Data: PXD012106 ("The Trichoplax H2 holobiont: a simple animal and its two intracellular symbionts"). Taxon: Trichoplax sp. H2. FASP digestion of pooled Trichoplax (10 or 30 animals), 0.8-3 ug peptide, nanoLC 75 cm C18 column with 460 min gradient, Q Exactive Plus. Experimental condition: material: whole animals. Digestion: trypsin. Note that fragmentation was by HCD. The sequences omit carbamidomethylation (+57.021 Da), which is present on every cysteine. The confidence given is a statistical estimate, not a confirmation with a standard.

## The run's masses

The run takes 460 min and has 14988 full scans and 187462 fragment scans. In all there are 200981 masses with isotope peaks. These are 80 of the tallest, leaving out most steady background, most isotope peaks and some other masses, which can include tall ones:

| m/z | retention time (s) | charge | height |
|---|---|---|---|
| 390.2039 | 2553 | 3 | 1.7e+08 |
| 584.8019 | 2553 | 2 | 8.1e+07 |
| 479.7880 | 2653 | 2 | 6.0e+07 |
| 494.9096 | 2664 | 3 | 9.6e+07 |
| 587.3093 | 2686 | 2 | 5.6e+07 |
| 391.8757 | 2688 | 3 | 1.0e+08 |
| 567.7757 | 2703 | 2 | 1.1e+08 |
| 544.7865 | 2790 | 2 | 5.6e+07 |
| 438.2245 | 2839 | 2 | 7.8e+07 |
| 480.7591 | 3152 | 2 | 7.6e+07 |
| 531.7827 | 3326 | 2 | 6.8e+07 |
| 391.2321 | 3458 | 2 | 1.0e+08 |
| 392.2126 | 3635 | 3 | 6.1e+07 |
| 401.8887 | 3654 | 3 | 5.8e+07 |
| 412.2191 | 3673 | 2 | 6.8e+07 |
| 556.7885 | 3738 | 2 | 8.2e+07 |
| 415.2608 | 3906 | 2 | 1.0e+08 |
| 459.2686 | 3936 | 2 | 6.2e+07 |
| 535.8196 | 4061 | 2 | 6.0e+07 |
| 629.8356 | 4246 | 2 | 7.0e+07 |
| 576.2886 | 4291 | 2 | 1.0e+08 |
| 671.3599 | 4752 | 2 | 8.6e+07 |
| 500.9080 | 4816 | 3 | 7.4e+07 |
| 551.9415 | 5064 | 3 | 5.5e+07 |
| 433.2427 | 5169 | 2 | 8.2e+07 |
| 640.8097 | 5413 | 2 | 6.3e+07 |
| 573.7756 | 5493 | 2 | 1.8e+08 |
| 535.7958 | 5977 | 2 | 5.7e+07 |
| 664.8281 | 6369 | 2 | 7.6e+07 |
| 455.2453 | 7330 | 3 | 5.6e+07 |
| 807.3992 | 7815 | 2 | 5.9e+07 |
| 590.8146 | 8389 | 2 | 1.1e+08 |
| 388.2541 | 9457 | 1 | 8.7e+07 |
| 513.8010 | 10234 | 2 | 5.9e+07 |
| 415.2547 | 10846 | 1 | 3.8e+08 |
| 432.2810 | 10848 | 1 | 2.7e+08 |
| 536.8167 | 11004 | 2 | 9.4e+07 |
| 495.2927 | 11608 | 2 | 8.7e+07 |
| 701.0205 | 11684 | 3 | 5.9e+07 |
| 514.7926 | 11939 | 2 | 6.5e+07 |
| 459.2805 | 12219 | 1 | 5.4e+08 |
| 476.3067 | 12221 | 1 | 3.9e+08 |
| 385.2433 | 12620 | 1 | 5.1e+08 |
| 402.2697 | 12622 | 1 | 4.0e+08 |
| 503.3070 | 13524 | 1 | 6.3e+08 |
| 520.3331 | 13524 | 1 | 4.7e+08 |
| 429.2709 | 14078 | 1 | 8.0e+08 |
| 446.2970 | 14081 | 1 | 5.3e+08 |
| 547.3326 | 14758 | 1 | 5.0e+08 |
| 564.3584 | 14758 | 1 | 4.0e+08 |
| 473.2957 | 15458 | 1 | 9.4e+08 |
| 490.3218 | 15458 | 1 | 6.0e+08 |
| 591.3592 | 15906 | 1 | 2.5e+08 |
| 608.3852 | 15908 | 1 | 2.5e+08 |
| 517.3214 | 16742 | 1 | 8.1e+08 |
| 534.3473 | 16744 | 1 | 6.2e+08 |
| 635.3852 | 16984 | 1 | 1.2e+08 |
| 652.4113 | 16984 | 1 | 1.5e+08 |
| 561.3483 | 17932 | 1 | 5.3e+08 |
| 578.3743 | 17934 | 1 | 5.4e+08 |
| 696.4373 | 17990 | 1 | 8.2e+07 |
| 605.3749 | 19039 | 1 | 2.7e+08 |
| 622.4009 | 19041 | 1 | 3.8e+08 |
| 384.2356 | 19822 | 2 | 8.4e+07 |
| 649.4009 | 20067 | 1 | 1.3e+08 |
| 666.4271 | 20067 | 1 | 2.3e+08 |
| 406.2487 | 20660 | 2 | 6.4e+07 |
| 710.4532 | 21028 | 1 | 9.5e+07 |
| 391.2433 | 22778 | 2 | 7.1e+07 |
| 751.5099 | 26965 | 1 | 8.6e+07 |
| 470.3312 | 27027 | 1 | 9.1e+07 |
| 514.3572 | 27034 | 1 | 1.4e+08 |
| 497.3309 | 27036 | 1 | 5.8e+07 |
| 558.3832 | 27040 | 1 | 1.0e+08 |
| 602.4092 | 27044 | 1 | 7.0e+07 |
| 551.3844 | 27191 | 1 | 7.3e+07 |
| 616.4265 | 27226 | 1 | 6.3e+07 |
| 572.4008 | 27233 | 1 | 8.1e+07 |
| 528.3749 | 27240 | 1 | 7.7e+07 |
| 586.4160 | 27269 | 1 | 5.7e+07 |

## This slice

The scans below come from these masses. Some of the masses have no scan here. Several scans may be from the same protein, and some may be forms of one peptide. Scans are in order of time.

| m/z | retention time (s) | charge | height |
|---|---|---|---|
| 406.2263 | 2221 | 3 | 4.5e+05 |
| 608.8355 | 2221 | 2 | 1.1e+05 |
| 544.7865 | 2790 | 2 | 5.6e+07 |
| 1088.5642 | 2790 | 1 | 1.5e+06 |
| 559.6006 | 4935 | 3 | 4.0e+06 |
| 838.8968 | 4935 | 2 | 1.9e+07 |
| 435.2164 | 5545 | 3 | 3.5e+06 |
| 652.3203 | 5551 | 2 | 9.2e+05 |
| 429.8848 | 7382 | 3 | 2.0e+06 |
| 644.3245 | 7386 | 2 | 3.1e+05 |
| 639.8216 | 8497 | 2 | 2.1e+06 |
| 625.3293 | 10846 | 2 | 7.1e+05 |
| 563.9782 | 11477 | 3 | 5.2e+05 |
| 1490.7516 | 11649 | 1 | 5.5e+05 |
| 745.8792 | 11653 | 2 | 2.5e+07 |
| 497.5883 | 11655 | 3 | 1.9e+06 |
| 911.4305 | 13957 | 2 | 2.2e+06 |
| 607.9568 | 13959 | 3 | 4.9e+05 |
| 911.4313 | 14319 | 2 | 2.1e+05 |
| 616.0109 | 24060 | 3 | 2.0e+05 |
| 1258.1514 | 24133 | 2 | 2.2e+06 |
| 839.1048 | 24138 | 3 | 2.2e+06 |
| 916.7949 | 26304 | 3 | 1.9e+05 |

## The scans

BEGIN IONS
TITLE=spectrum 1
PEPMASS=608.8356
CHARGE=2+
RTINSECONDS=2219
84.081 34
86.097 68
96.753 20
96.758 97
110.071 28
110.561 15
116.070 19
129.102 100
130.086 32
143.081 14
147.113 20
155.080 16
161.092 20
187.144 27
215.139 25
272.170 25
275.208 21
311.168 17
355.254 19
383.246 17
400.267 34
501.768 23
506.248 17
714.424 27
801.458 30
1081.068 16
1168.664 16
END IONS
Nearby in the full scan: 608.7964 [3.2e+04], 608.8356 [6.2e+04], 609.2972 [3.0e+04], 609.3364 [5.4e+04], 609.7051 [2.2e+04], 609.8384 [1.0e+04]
Best match: LTNSSQSVPRK [high, 99%]
Protein: Transaldolase (TRIADDRAFT_38460, B3SBL6, Trichoplax adhaerens)
Peak annotations: 84.081 K-NH3 immonium; 86.097 L/I immonium; 129.102 y1-H2O; 130.086 y1-NH3; 147.113 y1; 187.144 a2; 215.139 b2; 311.168 b3-H2O; 383.246 y3-NH3; 400.267 y3; 501.768 y9++; 714.424 y6; 801.458 y7

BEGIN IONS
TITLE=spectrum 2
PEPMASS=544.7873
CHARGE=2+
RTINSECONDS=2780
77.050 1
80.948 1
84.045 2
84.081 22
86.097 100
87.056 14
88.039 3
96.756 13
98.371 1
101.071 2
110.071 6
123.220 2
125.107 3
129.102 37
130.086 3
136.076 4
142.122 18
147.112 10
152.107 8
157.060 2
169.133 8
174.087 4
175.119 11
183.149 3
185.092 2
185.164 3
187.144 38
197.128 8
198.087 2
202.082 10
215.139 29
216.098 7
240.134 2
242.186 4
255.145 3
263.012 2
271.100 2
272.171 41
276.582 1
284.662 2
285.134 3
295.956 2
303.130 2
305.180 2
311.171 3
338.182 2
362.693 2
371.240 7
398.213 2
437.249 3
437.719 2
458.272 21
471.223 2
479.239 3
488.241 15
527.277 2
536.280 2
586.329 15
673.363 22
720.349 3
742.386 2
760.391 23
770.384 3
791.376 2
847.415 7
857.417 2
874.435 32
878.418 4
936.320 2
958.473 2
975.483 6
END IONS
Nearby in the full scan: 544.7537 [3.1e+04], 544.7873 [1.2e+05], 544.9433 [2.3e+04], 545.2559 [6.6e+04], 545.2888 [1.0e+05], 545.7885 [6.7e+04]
Compared with scan 1, the neutral mass is about 128.10 Da lighter. Shared peaks include scan 1's b2. Shifted by that mass, divided by the ion's charge: that scan's y3 to 272.171 (y2 here), y6 to 586.329 (y5 here), y7 to 673.363 (y6 here), y9++ to 437.719 (y8++ here).
Best match: LTNSSQSVPR [high, 99%]
Protein: Transaldolase (TRIADDRAFT_38460, B3SBL6, Trichoplax adhaerens)
Peak annotations: 84.045 Q-NH3 immonium; 86.097 L/I immonium; 87.056 N immonium; 101.071 Q immonium; 174.087 int. NS-CO; 175.119 y1; 187.144 a2; 197.128 b2-H2O; 198.087 int. TN-H2O; 202.082 int. NS; 215.139 b2; 216.098 int. TN; 255.145 y2-NH3; 272.171 y2; 284.662 y5-H2O++; 303.130 int. TNS; 311.171 b3-H2O; 371.240 y3; 437.719 y8++; 458.272 y4; 479.239 y9-H2O++; 488.241 y9++; 586.329 y5; 673.363 y6; 742.386 y7-H2O; 760.391 y7; 857.417 y8-NH3; 874.435 y8; 975.483 y9

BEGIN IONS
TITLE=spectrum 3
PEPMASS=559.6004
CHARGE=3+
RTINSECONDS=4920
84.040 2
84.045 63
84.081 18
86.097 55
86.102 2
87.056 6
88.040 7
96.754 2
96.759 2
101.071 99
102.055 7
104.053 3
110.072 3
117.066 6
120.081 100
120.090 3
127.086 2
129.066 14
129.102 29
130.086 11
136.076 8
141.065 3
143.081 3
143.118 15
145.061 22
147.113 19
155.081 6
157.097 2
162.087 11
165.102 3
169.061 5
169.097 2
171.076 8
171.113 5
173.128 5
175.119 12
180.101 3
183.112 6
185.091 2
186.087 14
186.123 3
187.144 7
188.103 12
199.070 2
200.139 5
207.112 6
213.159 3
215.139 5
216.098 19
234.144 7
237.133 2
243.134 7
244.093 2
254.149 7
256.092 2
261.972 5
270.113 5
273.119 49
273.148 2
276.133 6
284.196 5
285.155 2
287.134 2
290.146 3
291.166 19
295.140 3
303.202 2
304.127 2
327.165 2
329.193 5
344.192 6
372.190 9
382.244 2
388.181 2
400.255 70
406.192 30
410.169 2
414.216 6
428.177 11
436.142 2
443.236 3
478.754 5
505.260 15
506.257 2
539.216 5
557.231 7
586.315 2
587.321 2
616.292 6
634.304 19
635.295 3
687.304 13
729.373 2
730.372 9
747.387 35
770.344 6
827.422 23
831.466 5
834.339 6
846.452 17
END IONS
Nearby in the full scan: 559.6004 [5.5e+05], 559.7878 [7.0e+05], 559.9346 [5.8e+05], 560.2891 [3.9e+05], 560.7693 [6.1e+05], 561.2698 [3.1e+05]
Best match: NTGQSSFQPSQDPGVK [fairly high, 90%]
Protein: Transaldolase (TRIADDRAFT_38460, B3SBL6, Trichoplax adhaerens)
Peak annotations: 84.045 Q-NH3 immonium; 84.081 K-NH3 immonium; 87.056 a1; 88.040 D immonium; 101.071 Q immonium; 120.081 F immonium; 129.102 y1-H2O; 130.086 y1-NH3; 147.113 y1; 188.103 a2; 199.070 b2-NH3; 216.098 b2; 254.149 int. PGV; 256.092 b3-NH3; 273.119 b3; 287.134 int. TGQ; 303.202 y3; 382.244 y4-H2O; 400.255 y4; 414.216 y8++; 428.177 int. PSQD; 557.231 b6-H2O; 730.372 y7; 827.422 y8

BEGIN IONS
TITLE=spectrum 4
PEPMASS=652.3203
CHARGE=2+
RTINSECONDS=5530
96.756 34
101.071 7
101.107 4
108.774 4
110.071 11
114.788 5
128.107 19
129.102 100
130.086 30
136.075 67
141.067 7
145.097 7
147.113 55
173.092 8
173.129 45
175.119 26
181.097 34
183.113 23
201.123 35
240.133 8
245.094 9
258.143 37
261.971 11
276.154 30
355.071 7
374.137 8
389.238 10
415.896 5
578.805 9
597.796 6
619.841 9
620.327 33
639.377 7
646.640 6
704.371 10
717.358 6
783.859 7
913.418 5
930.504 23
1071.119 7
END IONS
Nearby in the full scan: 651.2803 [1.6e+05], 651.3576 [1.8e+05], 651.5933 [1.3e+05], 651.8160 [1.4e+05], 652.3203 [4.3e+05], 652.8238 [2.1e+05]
Best match: M(+15.99)PEYQHLLEK [high, 99%]
Protein: Transaldolase (TRIADDRAFT_38460, B3SBL6, Trichoplax adhaerens)
Peak annotations: 101.071 Q immonium; 101.107 K immonium; 110.071 H immonium; 129.102 y1-H2O; 130.086 y1-NH3; 136.075 Y immonium; 147.113 y1; 181.097 b2-CH4SO; 245.094 b2; 258.143 y2-H2O; 276.154 y2; 374.137 b3; 389.238 y3; 578.805 y9++; 639.377 y5; 930.504 y7

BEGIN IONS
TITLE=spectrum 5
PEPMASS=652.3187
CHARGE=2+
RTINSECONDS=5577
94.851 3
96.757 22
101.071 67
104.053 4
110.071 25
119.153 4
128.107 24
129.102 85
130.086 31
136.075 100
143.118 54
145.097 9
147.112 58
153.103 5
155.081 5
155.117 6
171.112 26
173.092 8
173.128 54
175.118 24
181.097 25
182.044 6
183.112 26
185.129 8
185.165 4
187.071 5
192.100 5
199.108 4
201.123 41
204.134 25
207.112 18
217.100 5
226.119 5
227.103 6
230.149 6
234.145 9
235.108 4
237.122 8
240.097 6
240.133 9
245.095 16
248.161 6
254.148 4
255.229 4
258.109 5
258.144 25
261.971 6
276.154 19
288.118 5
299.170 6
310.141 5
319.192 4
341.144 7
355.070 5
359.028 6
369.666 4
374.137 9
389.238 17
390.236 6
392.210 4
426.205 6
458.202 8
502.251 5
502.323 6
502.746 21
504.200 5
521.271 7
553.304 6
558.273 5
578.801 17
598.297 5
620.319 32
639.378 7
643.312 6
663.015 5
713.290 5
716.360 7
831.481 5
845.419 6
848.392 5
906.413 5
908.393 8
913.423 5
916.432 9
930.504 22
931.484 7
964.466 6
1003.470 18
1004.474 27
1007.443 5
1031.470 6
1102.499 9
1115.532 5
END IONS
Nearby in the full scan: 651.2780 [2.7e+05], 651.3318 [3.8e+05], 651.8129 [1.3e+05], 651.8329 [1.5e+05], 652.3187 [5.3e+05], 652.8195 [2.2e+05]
The same precursor as scan 4. Recurring here: that scan's b2, b3, y1, y2, y3, y5, y7 and y9++.
Best match: M(+15.99)PEYQHLLEK [high, 99%]
Protein: Transaldolase (TRIADDRAFT_38460, B3SBL6, Trichoplax adhaerens)
Peak annotations: 101.071 Q immonium; 104.053 M immonium; 110.071 H immonium; 129.102 y1-H2O; 130.086 y1-NH3; 136.075 Y immonium; 147.112 y1; 181.097 b2-CH4SO; 217.100 a2; 245.095 b2; 258.144 y2-H2O; 276.154 y2; 310.141 b3-CH4SO; 374.137 b3; 389.238 y3; 458.202 b7++; 502.323 y4; 521.271 y8-H2O++; 578.801 y9++; 620.319 p-CH4SO++; 639.378 y5; 643.312 p-H2O++; 930.504 y7

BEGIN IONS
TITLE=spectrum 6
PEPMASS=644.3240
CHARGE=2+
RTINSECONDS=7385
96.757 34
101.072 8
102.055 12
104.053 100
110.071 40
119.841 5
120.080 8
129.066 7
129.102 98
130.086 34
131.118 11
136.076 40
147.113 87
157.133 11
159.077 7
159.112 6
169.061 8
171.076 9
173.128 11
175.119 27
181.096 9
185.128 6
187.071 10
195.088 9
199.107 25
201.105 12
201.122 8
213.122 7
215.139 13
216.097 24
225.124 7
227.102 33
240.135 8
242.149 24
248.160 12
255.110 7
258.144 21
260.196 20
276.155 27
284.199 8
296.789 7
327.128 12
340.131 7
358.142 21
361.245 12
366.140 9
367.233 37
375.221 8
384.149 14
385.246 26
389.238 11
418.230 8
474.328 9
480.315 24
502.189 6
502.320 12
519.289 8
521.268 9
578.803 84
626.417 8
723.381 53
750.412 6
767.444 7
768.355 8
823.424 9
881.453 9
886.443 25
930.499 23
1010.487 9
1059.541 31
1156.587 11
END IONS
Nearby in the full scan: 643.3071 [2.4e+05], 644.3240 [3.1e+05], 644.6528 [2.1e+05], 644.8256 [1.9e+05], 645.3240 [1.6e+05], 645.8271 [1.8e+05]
Relative to scan 5, this peptide measures about 15.99 Da lighter. Shared peaks include that scan's y1, y2, y3, y4, y7 and y9++. Shifted by that mass: scan 5's b3 to 358.142.
Best match: MPEYQHLLEK [high, 99%]
Protein: Transaldolase (TRIADDRAFT_38460, B3SBL6, Trichoplax adhaerens)
Peak annotations: 101.072 Q immonium; 102.055 E immonium; 104.053 M immonium; 110.071 H immonium; 129.102 y1-H2O; 130.086 y1-NH3; 136.076 Y immonium; 147.113 y1; 199.107 int. PE-CO; 201.105 a2; 227.102 int. PE; 258.144 y2-H2O; 276.155 y2; 340.131 b3-H2O; 358.142 b3; 375.221 y6-H2O++; 389.238 y3; 502.320 y4; 521.268 y8-H2O++; 578.803 y9++; 750.412 y6-NH3; 767.444 y6; 930.499 y7; 1059.541 y8; 1156.587 y9

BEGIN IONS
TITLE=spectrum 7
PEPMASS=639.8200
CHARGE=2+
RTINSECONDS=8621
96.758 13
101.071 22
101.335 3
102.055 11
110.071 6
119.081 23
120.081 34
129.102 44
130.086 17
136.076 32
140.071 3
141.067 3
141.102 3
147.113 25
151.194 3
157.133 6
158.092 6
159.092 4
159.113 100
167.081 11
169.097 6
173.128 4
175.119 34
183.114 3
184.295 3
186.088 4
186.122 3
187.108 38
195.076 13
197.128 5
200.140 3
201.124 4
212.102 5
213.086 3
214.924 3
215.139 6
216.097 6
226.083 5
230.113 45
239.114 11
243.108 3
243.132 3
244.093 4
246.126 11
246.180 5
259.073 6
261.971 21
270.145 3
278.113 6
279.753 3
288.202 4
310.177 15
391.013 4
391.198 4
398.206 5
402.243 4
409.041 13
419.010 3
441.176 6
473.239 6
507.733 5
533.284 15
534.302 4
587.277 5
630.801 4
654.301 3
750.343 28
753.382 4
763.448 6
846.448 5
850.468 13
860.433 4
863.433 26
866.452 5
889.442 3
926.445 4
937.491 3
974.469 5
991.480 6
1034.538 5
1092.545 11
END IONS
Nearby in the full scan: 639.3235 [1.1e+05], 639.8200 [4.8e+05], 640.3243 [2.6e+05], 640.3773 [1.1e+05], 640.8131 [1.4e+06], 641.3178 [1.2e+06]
Best match: SVTQIYNYYK [high, 99%]
Protein: Transaldolase (TRIADDRAFT_38460, B3SBL6, Trichoplax adhaerens)
Peak annotations: 101.071 Q immonium; 129.102 y1-H2O; 130.086 y1-NH3; 136.076 Y immonium; 147.113 y1; 159.113 a2; 169.097 b2-H2O; 187.108 b2; 270.145 b3-H2O; 310.177 y2; 391.198 int. IYN; 398.206 b4-H2O; 441.176 int. YNY; 473.239 y3; 587.277 y4; 750.343 y5; 863.433 y6; 974.469 y7-NH3; 991.480 y7; 1092.545 y8

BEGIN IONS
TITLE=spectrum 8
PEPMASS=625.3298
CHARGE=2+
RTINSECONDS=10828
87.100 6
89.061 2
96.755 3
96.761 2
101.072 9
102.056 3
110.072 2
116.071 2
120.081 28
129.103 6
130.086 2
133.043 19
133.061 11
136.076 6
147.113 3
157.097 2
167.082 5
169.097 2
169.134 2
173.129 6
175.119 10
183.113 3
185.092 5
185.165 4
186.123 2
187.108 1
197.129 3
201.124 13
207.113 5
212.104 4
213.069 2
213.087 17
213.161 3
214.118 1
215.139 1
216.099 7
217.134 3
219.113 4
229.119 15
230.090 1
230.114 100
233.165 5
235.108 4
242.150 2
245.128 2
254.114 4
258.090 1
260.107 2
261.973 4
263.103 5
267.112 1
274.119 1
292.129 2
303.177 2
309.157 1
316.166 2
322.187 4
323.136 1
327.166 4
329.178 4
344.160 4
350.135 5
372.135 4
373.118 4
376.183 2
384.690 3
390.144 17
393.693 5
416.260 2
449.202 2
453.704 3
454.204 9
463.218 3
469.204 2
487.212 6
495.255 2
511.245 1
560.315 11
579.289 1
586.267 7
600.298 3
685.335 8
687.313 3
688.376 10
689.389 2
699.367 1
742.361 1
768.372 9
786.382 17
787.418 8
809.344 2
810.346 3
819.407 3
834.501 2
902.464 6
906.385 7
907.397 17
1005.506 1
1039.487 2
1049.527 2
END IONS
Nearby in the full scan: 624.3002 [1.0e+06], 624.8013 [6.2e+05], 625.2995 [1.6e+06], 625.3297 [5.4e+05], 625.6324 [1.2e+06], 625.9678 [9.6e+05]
Best match: LSFDVQGSLQR [high, 99%]
Protein: Transaldolase (TRIADDRAFT_38460, B3SBL6, Trichoplax adhaerens)
Peak annotations: 101.072 Q immonium; 120.081 F immonium; 173.129 a2; 175.119 y1; 183.113 b2-H2O; 201.124 b2; 303.177 y2; 416.260 y3; 463.218 b4; 560.315 y5; 688.376 y6; 902.464 y8; 1049.527 y9

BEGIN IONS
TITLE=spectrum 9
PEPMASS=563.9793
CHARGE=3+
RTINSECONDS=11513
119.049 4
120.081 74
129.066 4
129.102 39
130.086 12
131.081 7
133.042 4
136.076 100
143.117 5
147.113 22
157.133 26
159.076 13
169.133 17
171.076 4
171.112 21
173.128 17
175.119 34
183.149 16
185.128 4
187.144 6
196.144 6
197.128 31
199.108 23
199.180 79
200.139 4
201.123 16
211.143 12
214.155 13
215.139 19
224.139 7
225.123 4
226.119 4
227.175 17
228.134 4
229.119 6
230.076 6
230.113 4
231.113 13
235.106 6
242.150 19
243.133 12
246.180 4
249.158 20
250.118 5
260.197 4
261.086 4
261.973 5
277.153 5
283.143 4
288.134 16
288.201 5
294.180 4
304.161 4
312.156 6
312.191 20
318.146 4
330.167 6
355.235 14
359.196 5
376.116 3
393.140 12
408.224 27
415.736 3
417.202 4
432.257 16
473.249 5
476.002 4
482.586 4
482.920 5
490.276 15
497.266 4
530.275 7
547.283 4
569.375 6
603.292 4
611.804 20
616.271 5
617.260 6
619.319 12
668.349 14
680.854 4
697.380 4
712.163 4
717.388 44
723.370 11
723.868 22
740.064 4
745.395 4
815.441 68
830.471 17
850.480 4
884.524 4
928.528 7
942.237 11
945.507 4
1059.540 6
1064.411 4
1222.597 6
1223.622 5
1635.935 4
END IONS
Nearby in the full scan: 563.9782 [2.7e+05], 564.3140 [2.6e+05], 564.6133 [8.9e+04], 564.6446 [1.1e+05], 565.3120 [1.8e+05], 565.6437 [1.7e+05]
Best match: LIQLYNDIGIDKER [high, 99%]
Protein: Transaldolase (TRIADDRAFT_38460, B3SBL6, Trichoplax adhaerens)
Peak annotations: 136.076 Y immonium; 175.119 y1; 199.180 a2; 227.175 b2; 304.161 y2; 355.235 b3; 359.196 y6++; 393.140 int. YND; 415.736 y7++; 432.257 y3; 473.249 y8++; 530.275 y9++; 547.283 y4; 603.292 y10-NH3++; 611.804 y10++; 668.349 y11++; 717.388 y6; 723.370 y12-H2O++; 723.868 y12-NH3++; 830.471 y7; 945.507 y8; 1059.540 y9; 1222.597 y10

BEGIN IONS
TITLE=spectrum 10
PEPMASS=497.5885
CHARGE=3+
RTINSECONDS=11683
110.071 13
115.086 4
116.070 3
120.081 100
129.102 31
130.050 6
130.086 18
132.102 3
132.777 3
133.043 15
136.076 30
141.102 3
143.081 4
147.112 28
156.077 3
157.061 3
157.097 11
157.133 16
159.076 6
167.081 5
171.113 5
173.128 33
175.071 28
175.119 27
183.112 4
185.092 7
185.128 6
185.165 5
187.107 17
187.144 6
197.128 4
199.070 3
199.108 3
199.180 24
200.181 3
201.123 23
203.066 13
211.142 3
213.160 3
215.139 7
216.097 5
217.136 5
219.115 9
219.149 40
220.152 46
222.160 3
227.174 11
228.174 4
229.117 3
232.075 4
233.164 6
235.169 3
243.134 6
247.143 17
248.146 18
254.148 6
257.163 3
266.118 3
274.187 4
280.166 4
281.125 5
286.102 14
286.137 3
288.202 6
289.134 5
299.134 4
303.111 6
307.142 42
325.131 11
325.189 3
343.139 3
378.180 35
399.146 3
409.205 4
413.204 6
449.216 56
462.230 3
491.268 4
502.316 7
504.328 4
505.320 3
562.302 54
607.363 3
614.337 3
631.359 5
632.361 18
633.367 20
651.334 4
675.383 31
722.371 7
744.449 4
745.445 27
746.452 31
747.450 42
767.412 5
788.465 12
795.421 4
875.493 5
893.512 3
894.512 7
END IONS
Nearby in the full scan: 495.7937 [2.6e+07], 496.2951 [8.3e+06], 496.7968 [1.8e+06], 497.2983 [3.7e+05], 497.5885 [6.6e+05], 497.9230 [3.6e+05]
Best match: DSTTNPSLILAACK [high, 99%]
Protein: Transaldolase (TRIADDRAFT_38460, B3SBL6, Trichoplax adhaerens)
Peak annotations: 129.102 y1-H2O; 130.086 y1-NH3; 133.043 C(cam) immonium; 147.112 y1; 175.071 a2; 203.066 b2; 281.125 int. NPS-H2O; 286.102 b3-H2O; 289.134 y2-H2O; 299.134 int. NPS; 303.111 int. AAC; 307.142 y2; 378.180 y3; 449.216 y4; 562.302 y5; 675.383 y6; 788.465 y7; 875.493 y8

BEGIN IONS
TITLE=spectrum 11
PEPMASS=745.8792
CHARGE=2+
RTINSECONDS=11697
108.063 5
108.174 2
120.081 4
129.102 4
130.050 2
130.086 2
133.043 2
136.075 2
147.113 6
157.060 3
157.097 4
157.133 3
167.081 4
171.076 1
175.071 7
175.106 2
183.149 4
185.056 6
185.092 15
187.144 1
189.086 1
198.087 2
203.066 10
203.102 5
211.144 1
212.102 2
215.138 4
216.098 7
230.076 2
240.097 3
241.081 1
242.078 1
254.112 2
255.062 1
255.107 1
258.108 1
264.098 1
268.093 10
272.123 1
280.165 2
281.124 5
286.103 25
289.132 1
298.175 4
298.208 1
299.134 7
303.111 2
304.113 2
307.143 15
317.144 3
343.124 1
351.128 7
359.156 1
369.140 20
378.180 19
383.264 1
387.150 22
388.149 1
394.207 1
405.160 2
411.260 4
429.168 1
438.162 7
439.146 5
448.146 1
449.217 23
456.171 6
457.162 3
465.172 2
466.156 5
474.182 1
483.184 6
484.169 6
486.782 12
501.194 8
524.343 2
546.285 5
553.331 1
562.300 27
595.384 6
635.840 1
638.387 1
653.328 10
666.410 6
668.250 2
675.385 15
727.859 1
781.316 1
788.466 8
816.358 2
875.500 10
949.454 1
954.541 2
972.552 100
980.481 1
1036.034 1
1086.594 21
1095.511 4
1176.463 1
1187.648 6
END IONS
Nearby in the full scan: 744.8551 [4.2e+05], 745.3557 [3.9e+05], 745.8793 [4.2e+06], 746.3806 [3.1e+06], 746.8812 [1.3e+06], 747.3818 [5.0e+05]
Same neutral mass as scan 10, in a different charge state and at about the same time. Shared peaks include that scan's y1, y2, y3, y4, y5, y6, y7 and y8.
Best match: DSTTNPSLILAACK [high, 99%]
Protein: Transaldolase (TRIADDRAFT_38460, B3SBL6, Trichoplax adhaerens)
Peak annotations: 129.102 y1-H2O; 130.086 y1-NH3; 133.043 C(cam) immonium; 147.113 y1; 157.097 int. PS-CO; 167.081 int. PS-H2O; 171.076 int. ST-H2O; 175.071 a2; 175.106 int. TT-CO; 185.056 b2-H2O; 185.092 int. PS; 189.086 int. ST; 198.087 int. TN-H2O; 203.066 b2; 203.102 int. TT; 212.102 int. NP; 216.098 int. TN; 280.165 int. PSL-H2O; 281.124 int. NPS-H2O; 286.103 b3-H2O; 289.132 y2-H2O; 298.175 int. PSL; 299.134 int. NPS; 303.111 int. AAC; 304.113 b3; 307.143 y2; 317.144 int. TTN; 378.180 y3; 387.150 b4-H2O; 405.160 b4; 411.260 int. PSLI; 449.217 y4; 486.782 y9++; 501.194 b5-H2O; 524.343 int. PSLIL; 562.300 y5; 595.384 int. PSLILA; 635.840 y12-H2O++; 675.385 y6; 788.466 y7; 875.500 y8; 954.541 y9-H2O; 972.552 y9; 1086.594 y10; 1187.648 y11

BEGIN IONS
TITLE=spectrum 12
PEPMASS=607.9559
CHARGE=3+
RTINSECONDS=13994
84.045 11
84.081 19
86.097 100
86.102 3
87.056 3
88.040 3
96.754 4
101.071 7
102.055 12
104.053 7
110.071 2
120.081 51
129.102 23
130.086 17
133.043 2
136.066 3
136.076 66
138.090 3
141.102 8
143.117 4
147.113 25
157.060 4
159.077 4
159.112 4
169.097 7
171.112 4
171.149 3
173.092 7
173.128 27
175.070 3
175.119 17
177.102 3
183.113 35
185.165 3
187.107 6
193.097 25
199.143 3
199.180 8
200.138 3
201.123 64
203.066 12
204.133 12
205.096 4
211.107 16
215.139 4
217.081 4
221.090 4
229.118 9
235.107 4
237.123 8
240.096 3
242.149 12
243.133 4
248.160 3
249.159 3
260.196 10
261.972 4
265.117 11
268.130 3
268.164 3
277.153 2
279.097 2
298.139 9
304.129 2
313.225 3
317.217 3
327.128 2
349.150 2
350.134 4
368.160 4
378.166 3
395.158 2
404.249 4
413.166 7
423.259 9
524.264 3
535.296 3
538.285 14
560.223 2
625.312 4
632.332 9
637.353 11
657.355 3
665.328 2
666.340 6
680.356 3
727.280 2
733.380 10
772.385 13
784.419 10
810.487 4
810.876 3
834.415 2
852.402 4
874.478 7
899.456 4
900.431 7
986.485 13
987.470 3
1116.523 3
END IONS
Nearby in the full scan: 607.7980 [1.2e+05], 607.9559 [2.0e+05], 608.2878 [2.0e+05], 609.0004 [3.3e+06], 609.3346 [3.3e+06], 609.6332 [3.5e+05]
Best match: GYTYVVADTGDFESIGK [fairly high, 90%]
Protein: Transaldolase (TRIADDRAFT_38460, B3SBL6, Trichoplax adhaerens)
Peak annotations: 84.045 E-H2O immonium; 84.081 K-NH3 immonium; 86.097 L/I immonium; 88.040 D immonium; 102.055 E immonium; 120.081 F immonium; 129.102 y1-H2O; 130.086 y1-NH3; 136.076 Y immonium; 147.113 y1; 159.112 y3++; 187.107 y2-NH3; 193.097 a2; 204.133 y2; 221.090 b2; 304.129 b3-H2O; 317.217 y3; 404.249 y4; 665.328 b6-H2O; 680.356 y6; 852.402 y8
Probable co-eluting peptide: EVSDFVDYIK [z=2] - 229.118 b2; 260.196 y2; 423.259 y3; 538.285 y4; 637.353 y5; 784.419 y6

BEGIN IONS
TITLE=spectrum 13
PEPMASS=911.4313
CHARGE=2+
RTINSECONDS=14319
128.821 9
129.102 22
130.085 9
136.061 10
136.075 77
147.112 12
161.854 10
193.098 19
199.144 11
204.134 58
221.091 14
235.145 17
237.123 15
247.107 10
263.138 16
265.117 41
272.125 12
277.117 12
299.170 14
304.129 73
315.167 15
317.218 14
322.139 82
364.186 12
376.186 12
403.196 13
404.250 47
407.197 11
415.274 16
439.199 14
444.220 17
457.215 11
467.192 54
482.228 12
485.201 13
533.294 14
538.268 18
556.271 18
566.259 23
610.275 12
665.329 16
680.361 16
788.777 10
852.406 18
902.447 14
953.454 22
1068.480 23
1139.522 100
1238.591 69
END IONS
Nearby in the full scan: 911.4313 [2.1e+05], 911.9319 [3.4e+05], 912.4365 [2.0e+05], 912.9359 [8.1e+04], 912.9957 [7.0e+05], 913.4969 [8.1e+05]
Same neutral mass as scan 12, at another charge, but 5 min later. Shared peaks include that scan's b2, y1, y2, y3, y4, y6 and y8.
Best match: GYTYVVADTGDFESIGK [high, 99%]
Protein: Transaldolase (TRIADDRAFT_38460, B3SBL6, Trichoplax adhaerens)
Peak annotations: 129.102 y1-H2O; 130.085 y1-NH3; 136.075 Y immonium; 147.112 y1; 193.098 a2; 199.144 int. VV; 204.134 y2; 221.091 b2; 235.145 int. YV-CO; 237.123 int. YT-CO; 247.107 int. YT-H2O; 263.138 int. YV; 265.117 int. YT; 277.117 int. FE; 304.129 b3-H2O; 317.218 y3; 322.139 b3; 364.186 int. TYV; 404.250 y4; 467.192 b4-H2O; 485.201 b4; 533.294 y5; 566.259 b5-H2O; 665.329 b6-H2O; 680.361 y6; 852.406 y8; 953.454 y9; 1068.480 y10; 1139.522 y11; 1238.591 y12

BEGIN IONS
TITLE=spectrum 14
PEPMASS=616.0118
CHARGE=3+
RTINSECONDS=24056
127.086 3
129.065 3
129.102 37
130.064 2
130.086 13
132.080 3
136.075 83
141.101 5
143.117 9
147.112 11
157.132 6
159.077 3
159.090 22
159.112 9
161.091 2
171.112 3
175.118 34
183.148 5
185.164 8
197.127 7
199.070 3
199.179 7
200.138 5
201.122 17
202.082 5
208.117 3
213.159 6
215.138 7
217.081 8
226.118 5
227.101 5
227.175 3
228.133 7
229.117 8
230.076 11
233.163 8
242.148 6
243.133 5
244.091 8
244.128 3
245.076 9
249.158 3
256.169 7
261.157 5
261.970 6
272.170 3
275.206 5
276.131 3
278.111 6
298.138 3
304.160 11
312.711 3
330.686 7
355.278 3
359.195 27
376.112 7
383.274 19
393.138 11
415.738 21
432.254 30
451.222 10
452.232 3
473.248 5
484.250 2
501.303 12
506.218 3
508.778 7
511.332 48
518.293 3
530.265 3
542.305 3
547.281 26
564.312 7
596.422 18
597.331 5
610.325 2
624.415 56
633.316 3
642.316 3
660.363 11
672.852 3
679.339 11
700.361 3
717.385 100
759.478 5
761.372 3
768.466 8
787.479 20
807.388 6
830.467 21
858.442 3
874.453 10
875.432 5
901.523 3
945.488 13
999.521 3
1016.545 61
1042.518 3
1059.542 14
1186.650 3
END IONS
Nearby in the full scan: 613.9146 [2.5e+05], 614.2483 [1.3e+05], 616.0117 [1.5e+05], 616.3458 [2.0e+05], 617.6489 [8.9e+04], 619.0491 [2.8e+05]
Relative to scan 9, this peptide measures about 156.10 Da heavier. Shared peaks include that scan's y4, y6, y6++, y7, y7++, y8, y8++ and y9. Moved by the same mass: that scan's b2 to 383.274 (b3 here), b3 to 511.332 (b4 here).
Best match: RLIQLYNDIGIDKER [high, 99%]
Protein: Transaldolase (TRIADDRAFT_38460, B3SBL6, Trichoplax adhaerens)
Peak annotations: 127.086 b2-NH3++; 136.075 Y immonium; 143.117 int. IG-CO; 171.112 int. IG; 175.118 y1; 199.179 int. LI-CO; 201.122 int. DI-CO; 202.082 int. ND-CO; 208.117 y3-NH3++; 227.175 int. LI; 229.117 int. DI; 230.076 int. ND; 242.148 int. IQ; 244.128 int. DK; 256.169 b4++; 278.111 int. YN; 304.160 y2; 312.711 b5++; 330.686 y5++; 355.278 a3; 359.195 y6++; 383.274 b3; 393.138 int. YND; 415.738 y7++; 432.254 y3; 473.248 y8++; 506.218 int. LYND; 508.778 b8++; 511.332 b4; 547.281 y4; 596.422 a5; 624.415 b5; 660.363 y5; 700.361 y6-NH3; 717.385 y6; 759.478 a6; 787.479 b6; 830.467 y7; 901.523 b7; 945.488 y8; 999.521 b8-NH3; 1016.545 b8; 1042.518 y9-NH3; 1059.542 y9; 1186.650 b10
Probable co-eluting peptide: SVDQFANLVLQDTIER [z=3] - 518.293 y4; 633.316 y5; 761.372 y6; 874.453 y7

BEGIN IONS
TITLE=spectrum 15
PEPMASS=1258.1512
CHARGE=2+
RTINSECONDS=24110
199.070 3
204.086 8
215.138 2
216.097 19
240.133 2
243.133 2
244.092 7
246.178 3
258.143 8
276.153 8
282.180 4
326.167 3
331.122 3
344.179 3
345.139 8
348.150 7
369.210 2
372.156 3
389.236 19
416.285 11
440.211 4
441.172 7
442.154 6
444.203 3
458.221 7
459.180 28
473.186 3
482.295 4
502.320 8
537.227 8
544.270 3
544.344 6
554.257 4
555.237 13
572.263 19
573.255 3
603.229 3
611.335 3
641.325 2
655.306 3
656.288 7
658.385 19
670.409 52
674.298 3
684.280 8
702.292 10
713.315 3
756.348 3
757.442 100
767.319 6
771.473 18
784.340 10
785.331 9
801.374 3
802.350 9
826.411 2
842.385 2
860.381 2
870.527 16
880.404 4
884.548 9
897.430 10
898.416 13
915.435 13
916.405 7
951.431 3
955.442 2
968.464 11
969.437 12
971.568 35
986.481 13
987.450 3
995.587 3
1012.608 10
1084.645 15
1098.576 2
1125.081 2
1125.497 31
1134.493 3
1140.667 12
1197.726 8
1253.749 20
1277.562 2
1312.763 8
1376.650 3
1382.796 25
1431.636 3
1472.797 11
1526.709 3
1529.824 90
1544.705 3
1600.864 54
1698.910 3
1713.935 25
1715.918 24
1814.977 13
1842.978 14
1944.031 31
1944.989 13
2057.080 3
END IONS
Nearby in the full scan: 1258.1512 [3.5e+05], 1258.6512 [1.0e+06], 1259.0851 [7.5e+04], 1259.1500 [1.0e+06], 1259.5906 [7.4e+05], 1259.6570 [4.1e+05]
Best match: NTDQITELAGCDLLTISPALLEK [high, 99%]
Protein: Transaldolase (TRIADDRAFT_38460, B3SBL6, Trichoplax adhaerens)
Peak annotations: 199.070 b2-NH3; 215.138 int. IT; 216.097 b2; 243.133 int. EL; 244.092 int. DQ; 258.143 y2-H2O; 276.153 y2; 282.180 int. PAL; 326.167 int. ITE-H2O; 331.122 b3; 344.179 int. ITE; 345.139 int. TDQ; 369.210 int. ISPA; 389.236 y3; 441.172 b4-H2O; 442.154 b4-NH3; 458.221 int. TDQI; 459.180 b4; 502.320 y4; 544.270 a5; 554.257 b5-H2O; 555.237 b5-NH3; 572.263 b5; 655.306 b6-H2O; 656.288 b6-NH3; 670.409 y6; 757.442 y7; 784.340 b7-H2O; 785.331 b7-NH3; 802.350 b7; 870.527 y8; 897.430 b8-H2O; 898.416 b8-NH3; 915.435 b8; 968.464 b9-H2O; 969.437 b9-NH3; 971.568 y9; 986.481 b9; 1084.645 y10; 1197.726 y11; 1312.763 y12; 1431.636 b13; 1472.797 y13; 1526.709 b14-H2O; 1529.824 y14; 1544.705 b14; 1600.864 y15; 1713.935 y16; 1842.978 y17; 1944.031 y18; 2057.080 y19
Probable co-eluting peptide: VAGTDEEVDAFELQQILNQGLVK [z=2] - 246.178 y2; 416.285 y4; 444.203 b5; 544.344 y5; 658.385 y6; 702.292 b7; 884.548 y8; 1012.608 y9; 1134.493 b11; 1140.667 y10; 1253.749 y11; 1382.796 y12; 1715.918 y15; 1814.977 y16

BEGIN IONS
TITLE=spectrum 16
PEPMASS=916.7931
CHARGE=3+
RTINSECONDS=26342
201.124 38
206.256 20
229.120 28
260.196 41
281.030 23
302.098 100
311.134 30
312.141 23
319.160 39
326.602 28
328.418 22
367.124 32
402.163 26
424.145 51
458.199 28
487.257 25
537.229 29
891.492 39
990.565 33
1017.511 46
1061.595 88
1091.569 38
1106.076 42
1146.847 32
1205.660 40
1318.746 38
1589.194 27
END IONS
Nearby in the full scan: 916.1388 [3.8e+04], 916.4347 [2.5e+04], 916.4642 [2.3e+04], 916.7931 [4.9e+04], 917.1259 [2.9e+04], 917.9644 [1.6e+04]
Best match: ADDIN(+0.98)GQIEWAMDLLAVNFGAEILK as its M+1 isotope [low, 55%]
Protein: Transaldolase (TRIADDRAFT_38460, B3SBL6, Trichoplax adhaerens), if the peptide is right
Peak annotations: 260.196 y2; 302.098 b3; 891.492 y8; 990.565 y9; 1061.595 y10

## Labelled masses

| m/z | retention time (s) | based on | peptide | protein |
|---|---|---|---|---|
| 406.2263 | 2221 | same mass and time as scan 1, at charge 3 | LTNSSQSVPRK | Transaldolase (B3SBL6) |
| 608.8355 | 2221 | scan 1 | LTNSSQSVPRK | Transaldolase (B3SBL6) |
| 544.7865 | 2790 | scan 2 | LTNSSQSVPR | Transaldolase (B3SBL6) |
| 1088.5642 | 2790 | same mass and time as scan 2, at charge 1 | LTNSSQSVPR | Transaldolase (B3SBL6) |
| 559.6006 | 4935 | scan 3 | NTGQSSFQPSQDPGVK | Transaldolase (B3SBL6) |
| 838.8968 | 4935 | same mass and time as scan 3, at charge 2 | NTGQSSFQPSQDPGVK | Transaldolase (B3SBL6) |
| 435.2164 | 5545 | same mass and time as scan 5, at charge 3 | M(+15.99)PEYQHLLEK | Transaldolase (B3SBL6) |
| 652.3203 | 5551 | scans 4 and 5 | M(+15.99)PEYQHLLEK | Transaldolase (B3SBL6) |
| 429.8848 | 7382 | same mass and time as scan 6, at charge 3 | MPEYQHLLEK | Transaldolase (B3SBL6) |
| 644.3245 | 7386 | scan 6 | MPEYQHLLEK | Transaldolase (B3SBL6) |
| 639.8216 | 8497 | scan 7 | SVTQIYNYYK | Transaldolase (B3SBL6) |
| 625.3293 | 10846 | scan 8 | LSFDVQGSLQR | Transaldolase (B3SBL6) |
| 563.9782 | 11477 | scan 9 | LIQLYNDIGIDKER | Transaldolase (B3SBL6) |
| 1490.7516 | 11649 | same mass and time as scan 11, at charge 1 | DSTTNPSLILAACK | Transaldolase (B3SBL6) |
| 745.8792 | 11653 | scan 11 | DSTTNPSLILAACK | Transaldolase (B3SBL6) |
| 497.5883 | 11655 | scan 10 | DSTTNPSLILAACK | Transaldolase (B3SBL6) |
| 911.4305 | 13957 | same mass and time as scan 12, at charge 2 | GYTYVVADTGDFESIGK | Transaldolase (B3SBL6) |
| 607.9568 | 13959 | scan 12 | GYTYVVADTGDFESIGK | Transaldolase (B3SBL6) |
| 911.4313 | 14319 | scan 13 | GYTYVVADTGDFESIGK | Transaldolase (B3SBL6) |
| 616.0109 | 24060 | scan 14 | RLIQLYNDIGIDKER | Transaldolase (B3SBL6) |
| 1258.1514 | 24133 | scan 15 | NTDQITELAGCDLLTISPALLEK | Transaldolase (B3SBL6) |
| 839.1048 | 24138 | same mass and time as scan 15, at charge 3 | NTDQITELAGCDLLTISPALLEK | Transaldolase (B3SBL6) |
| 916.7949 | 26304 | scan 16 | ADDIN(+0.98)GQIEWAMDLLAVNFGAEILK as its M+1 isotope (uncertain) | Transaldolase (B3SBL6), if the peptide is right |

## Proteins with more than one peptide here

- Scans 1, 2, 3, 4, 5, 6, 7, 8, 9, 10, 11, 12, 13, 14 and 15: 11 peptides of Transaldolase (TRIADDRAFT_38460, B3SBL6, Trichoplax adhaerens). These scans cover residues 10-26, 31-54, 101-111, 114-128, 190-215 and 230-263 of its 321 residues. Scan 16 may belong here too.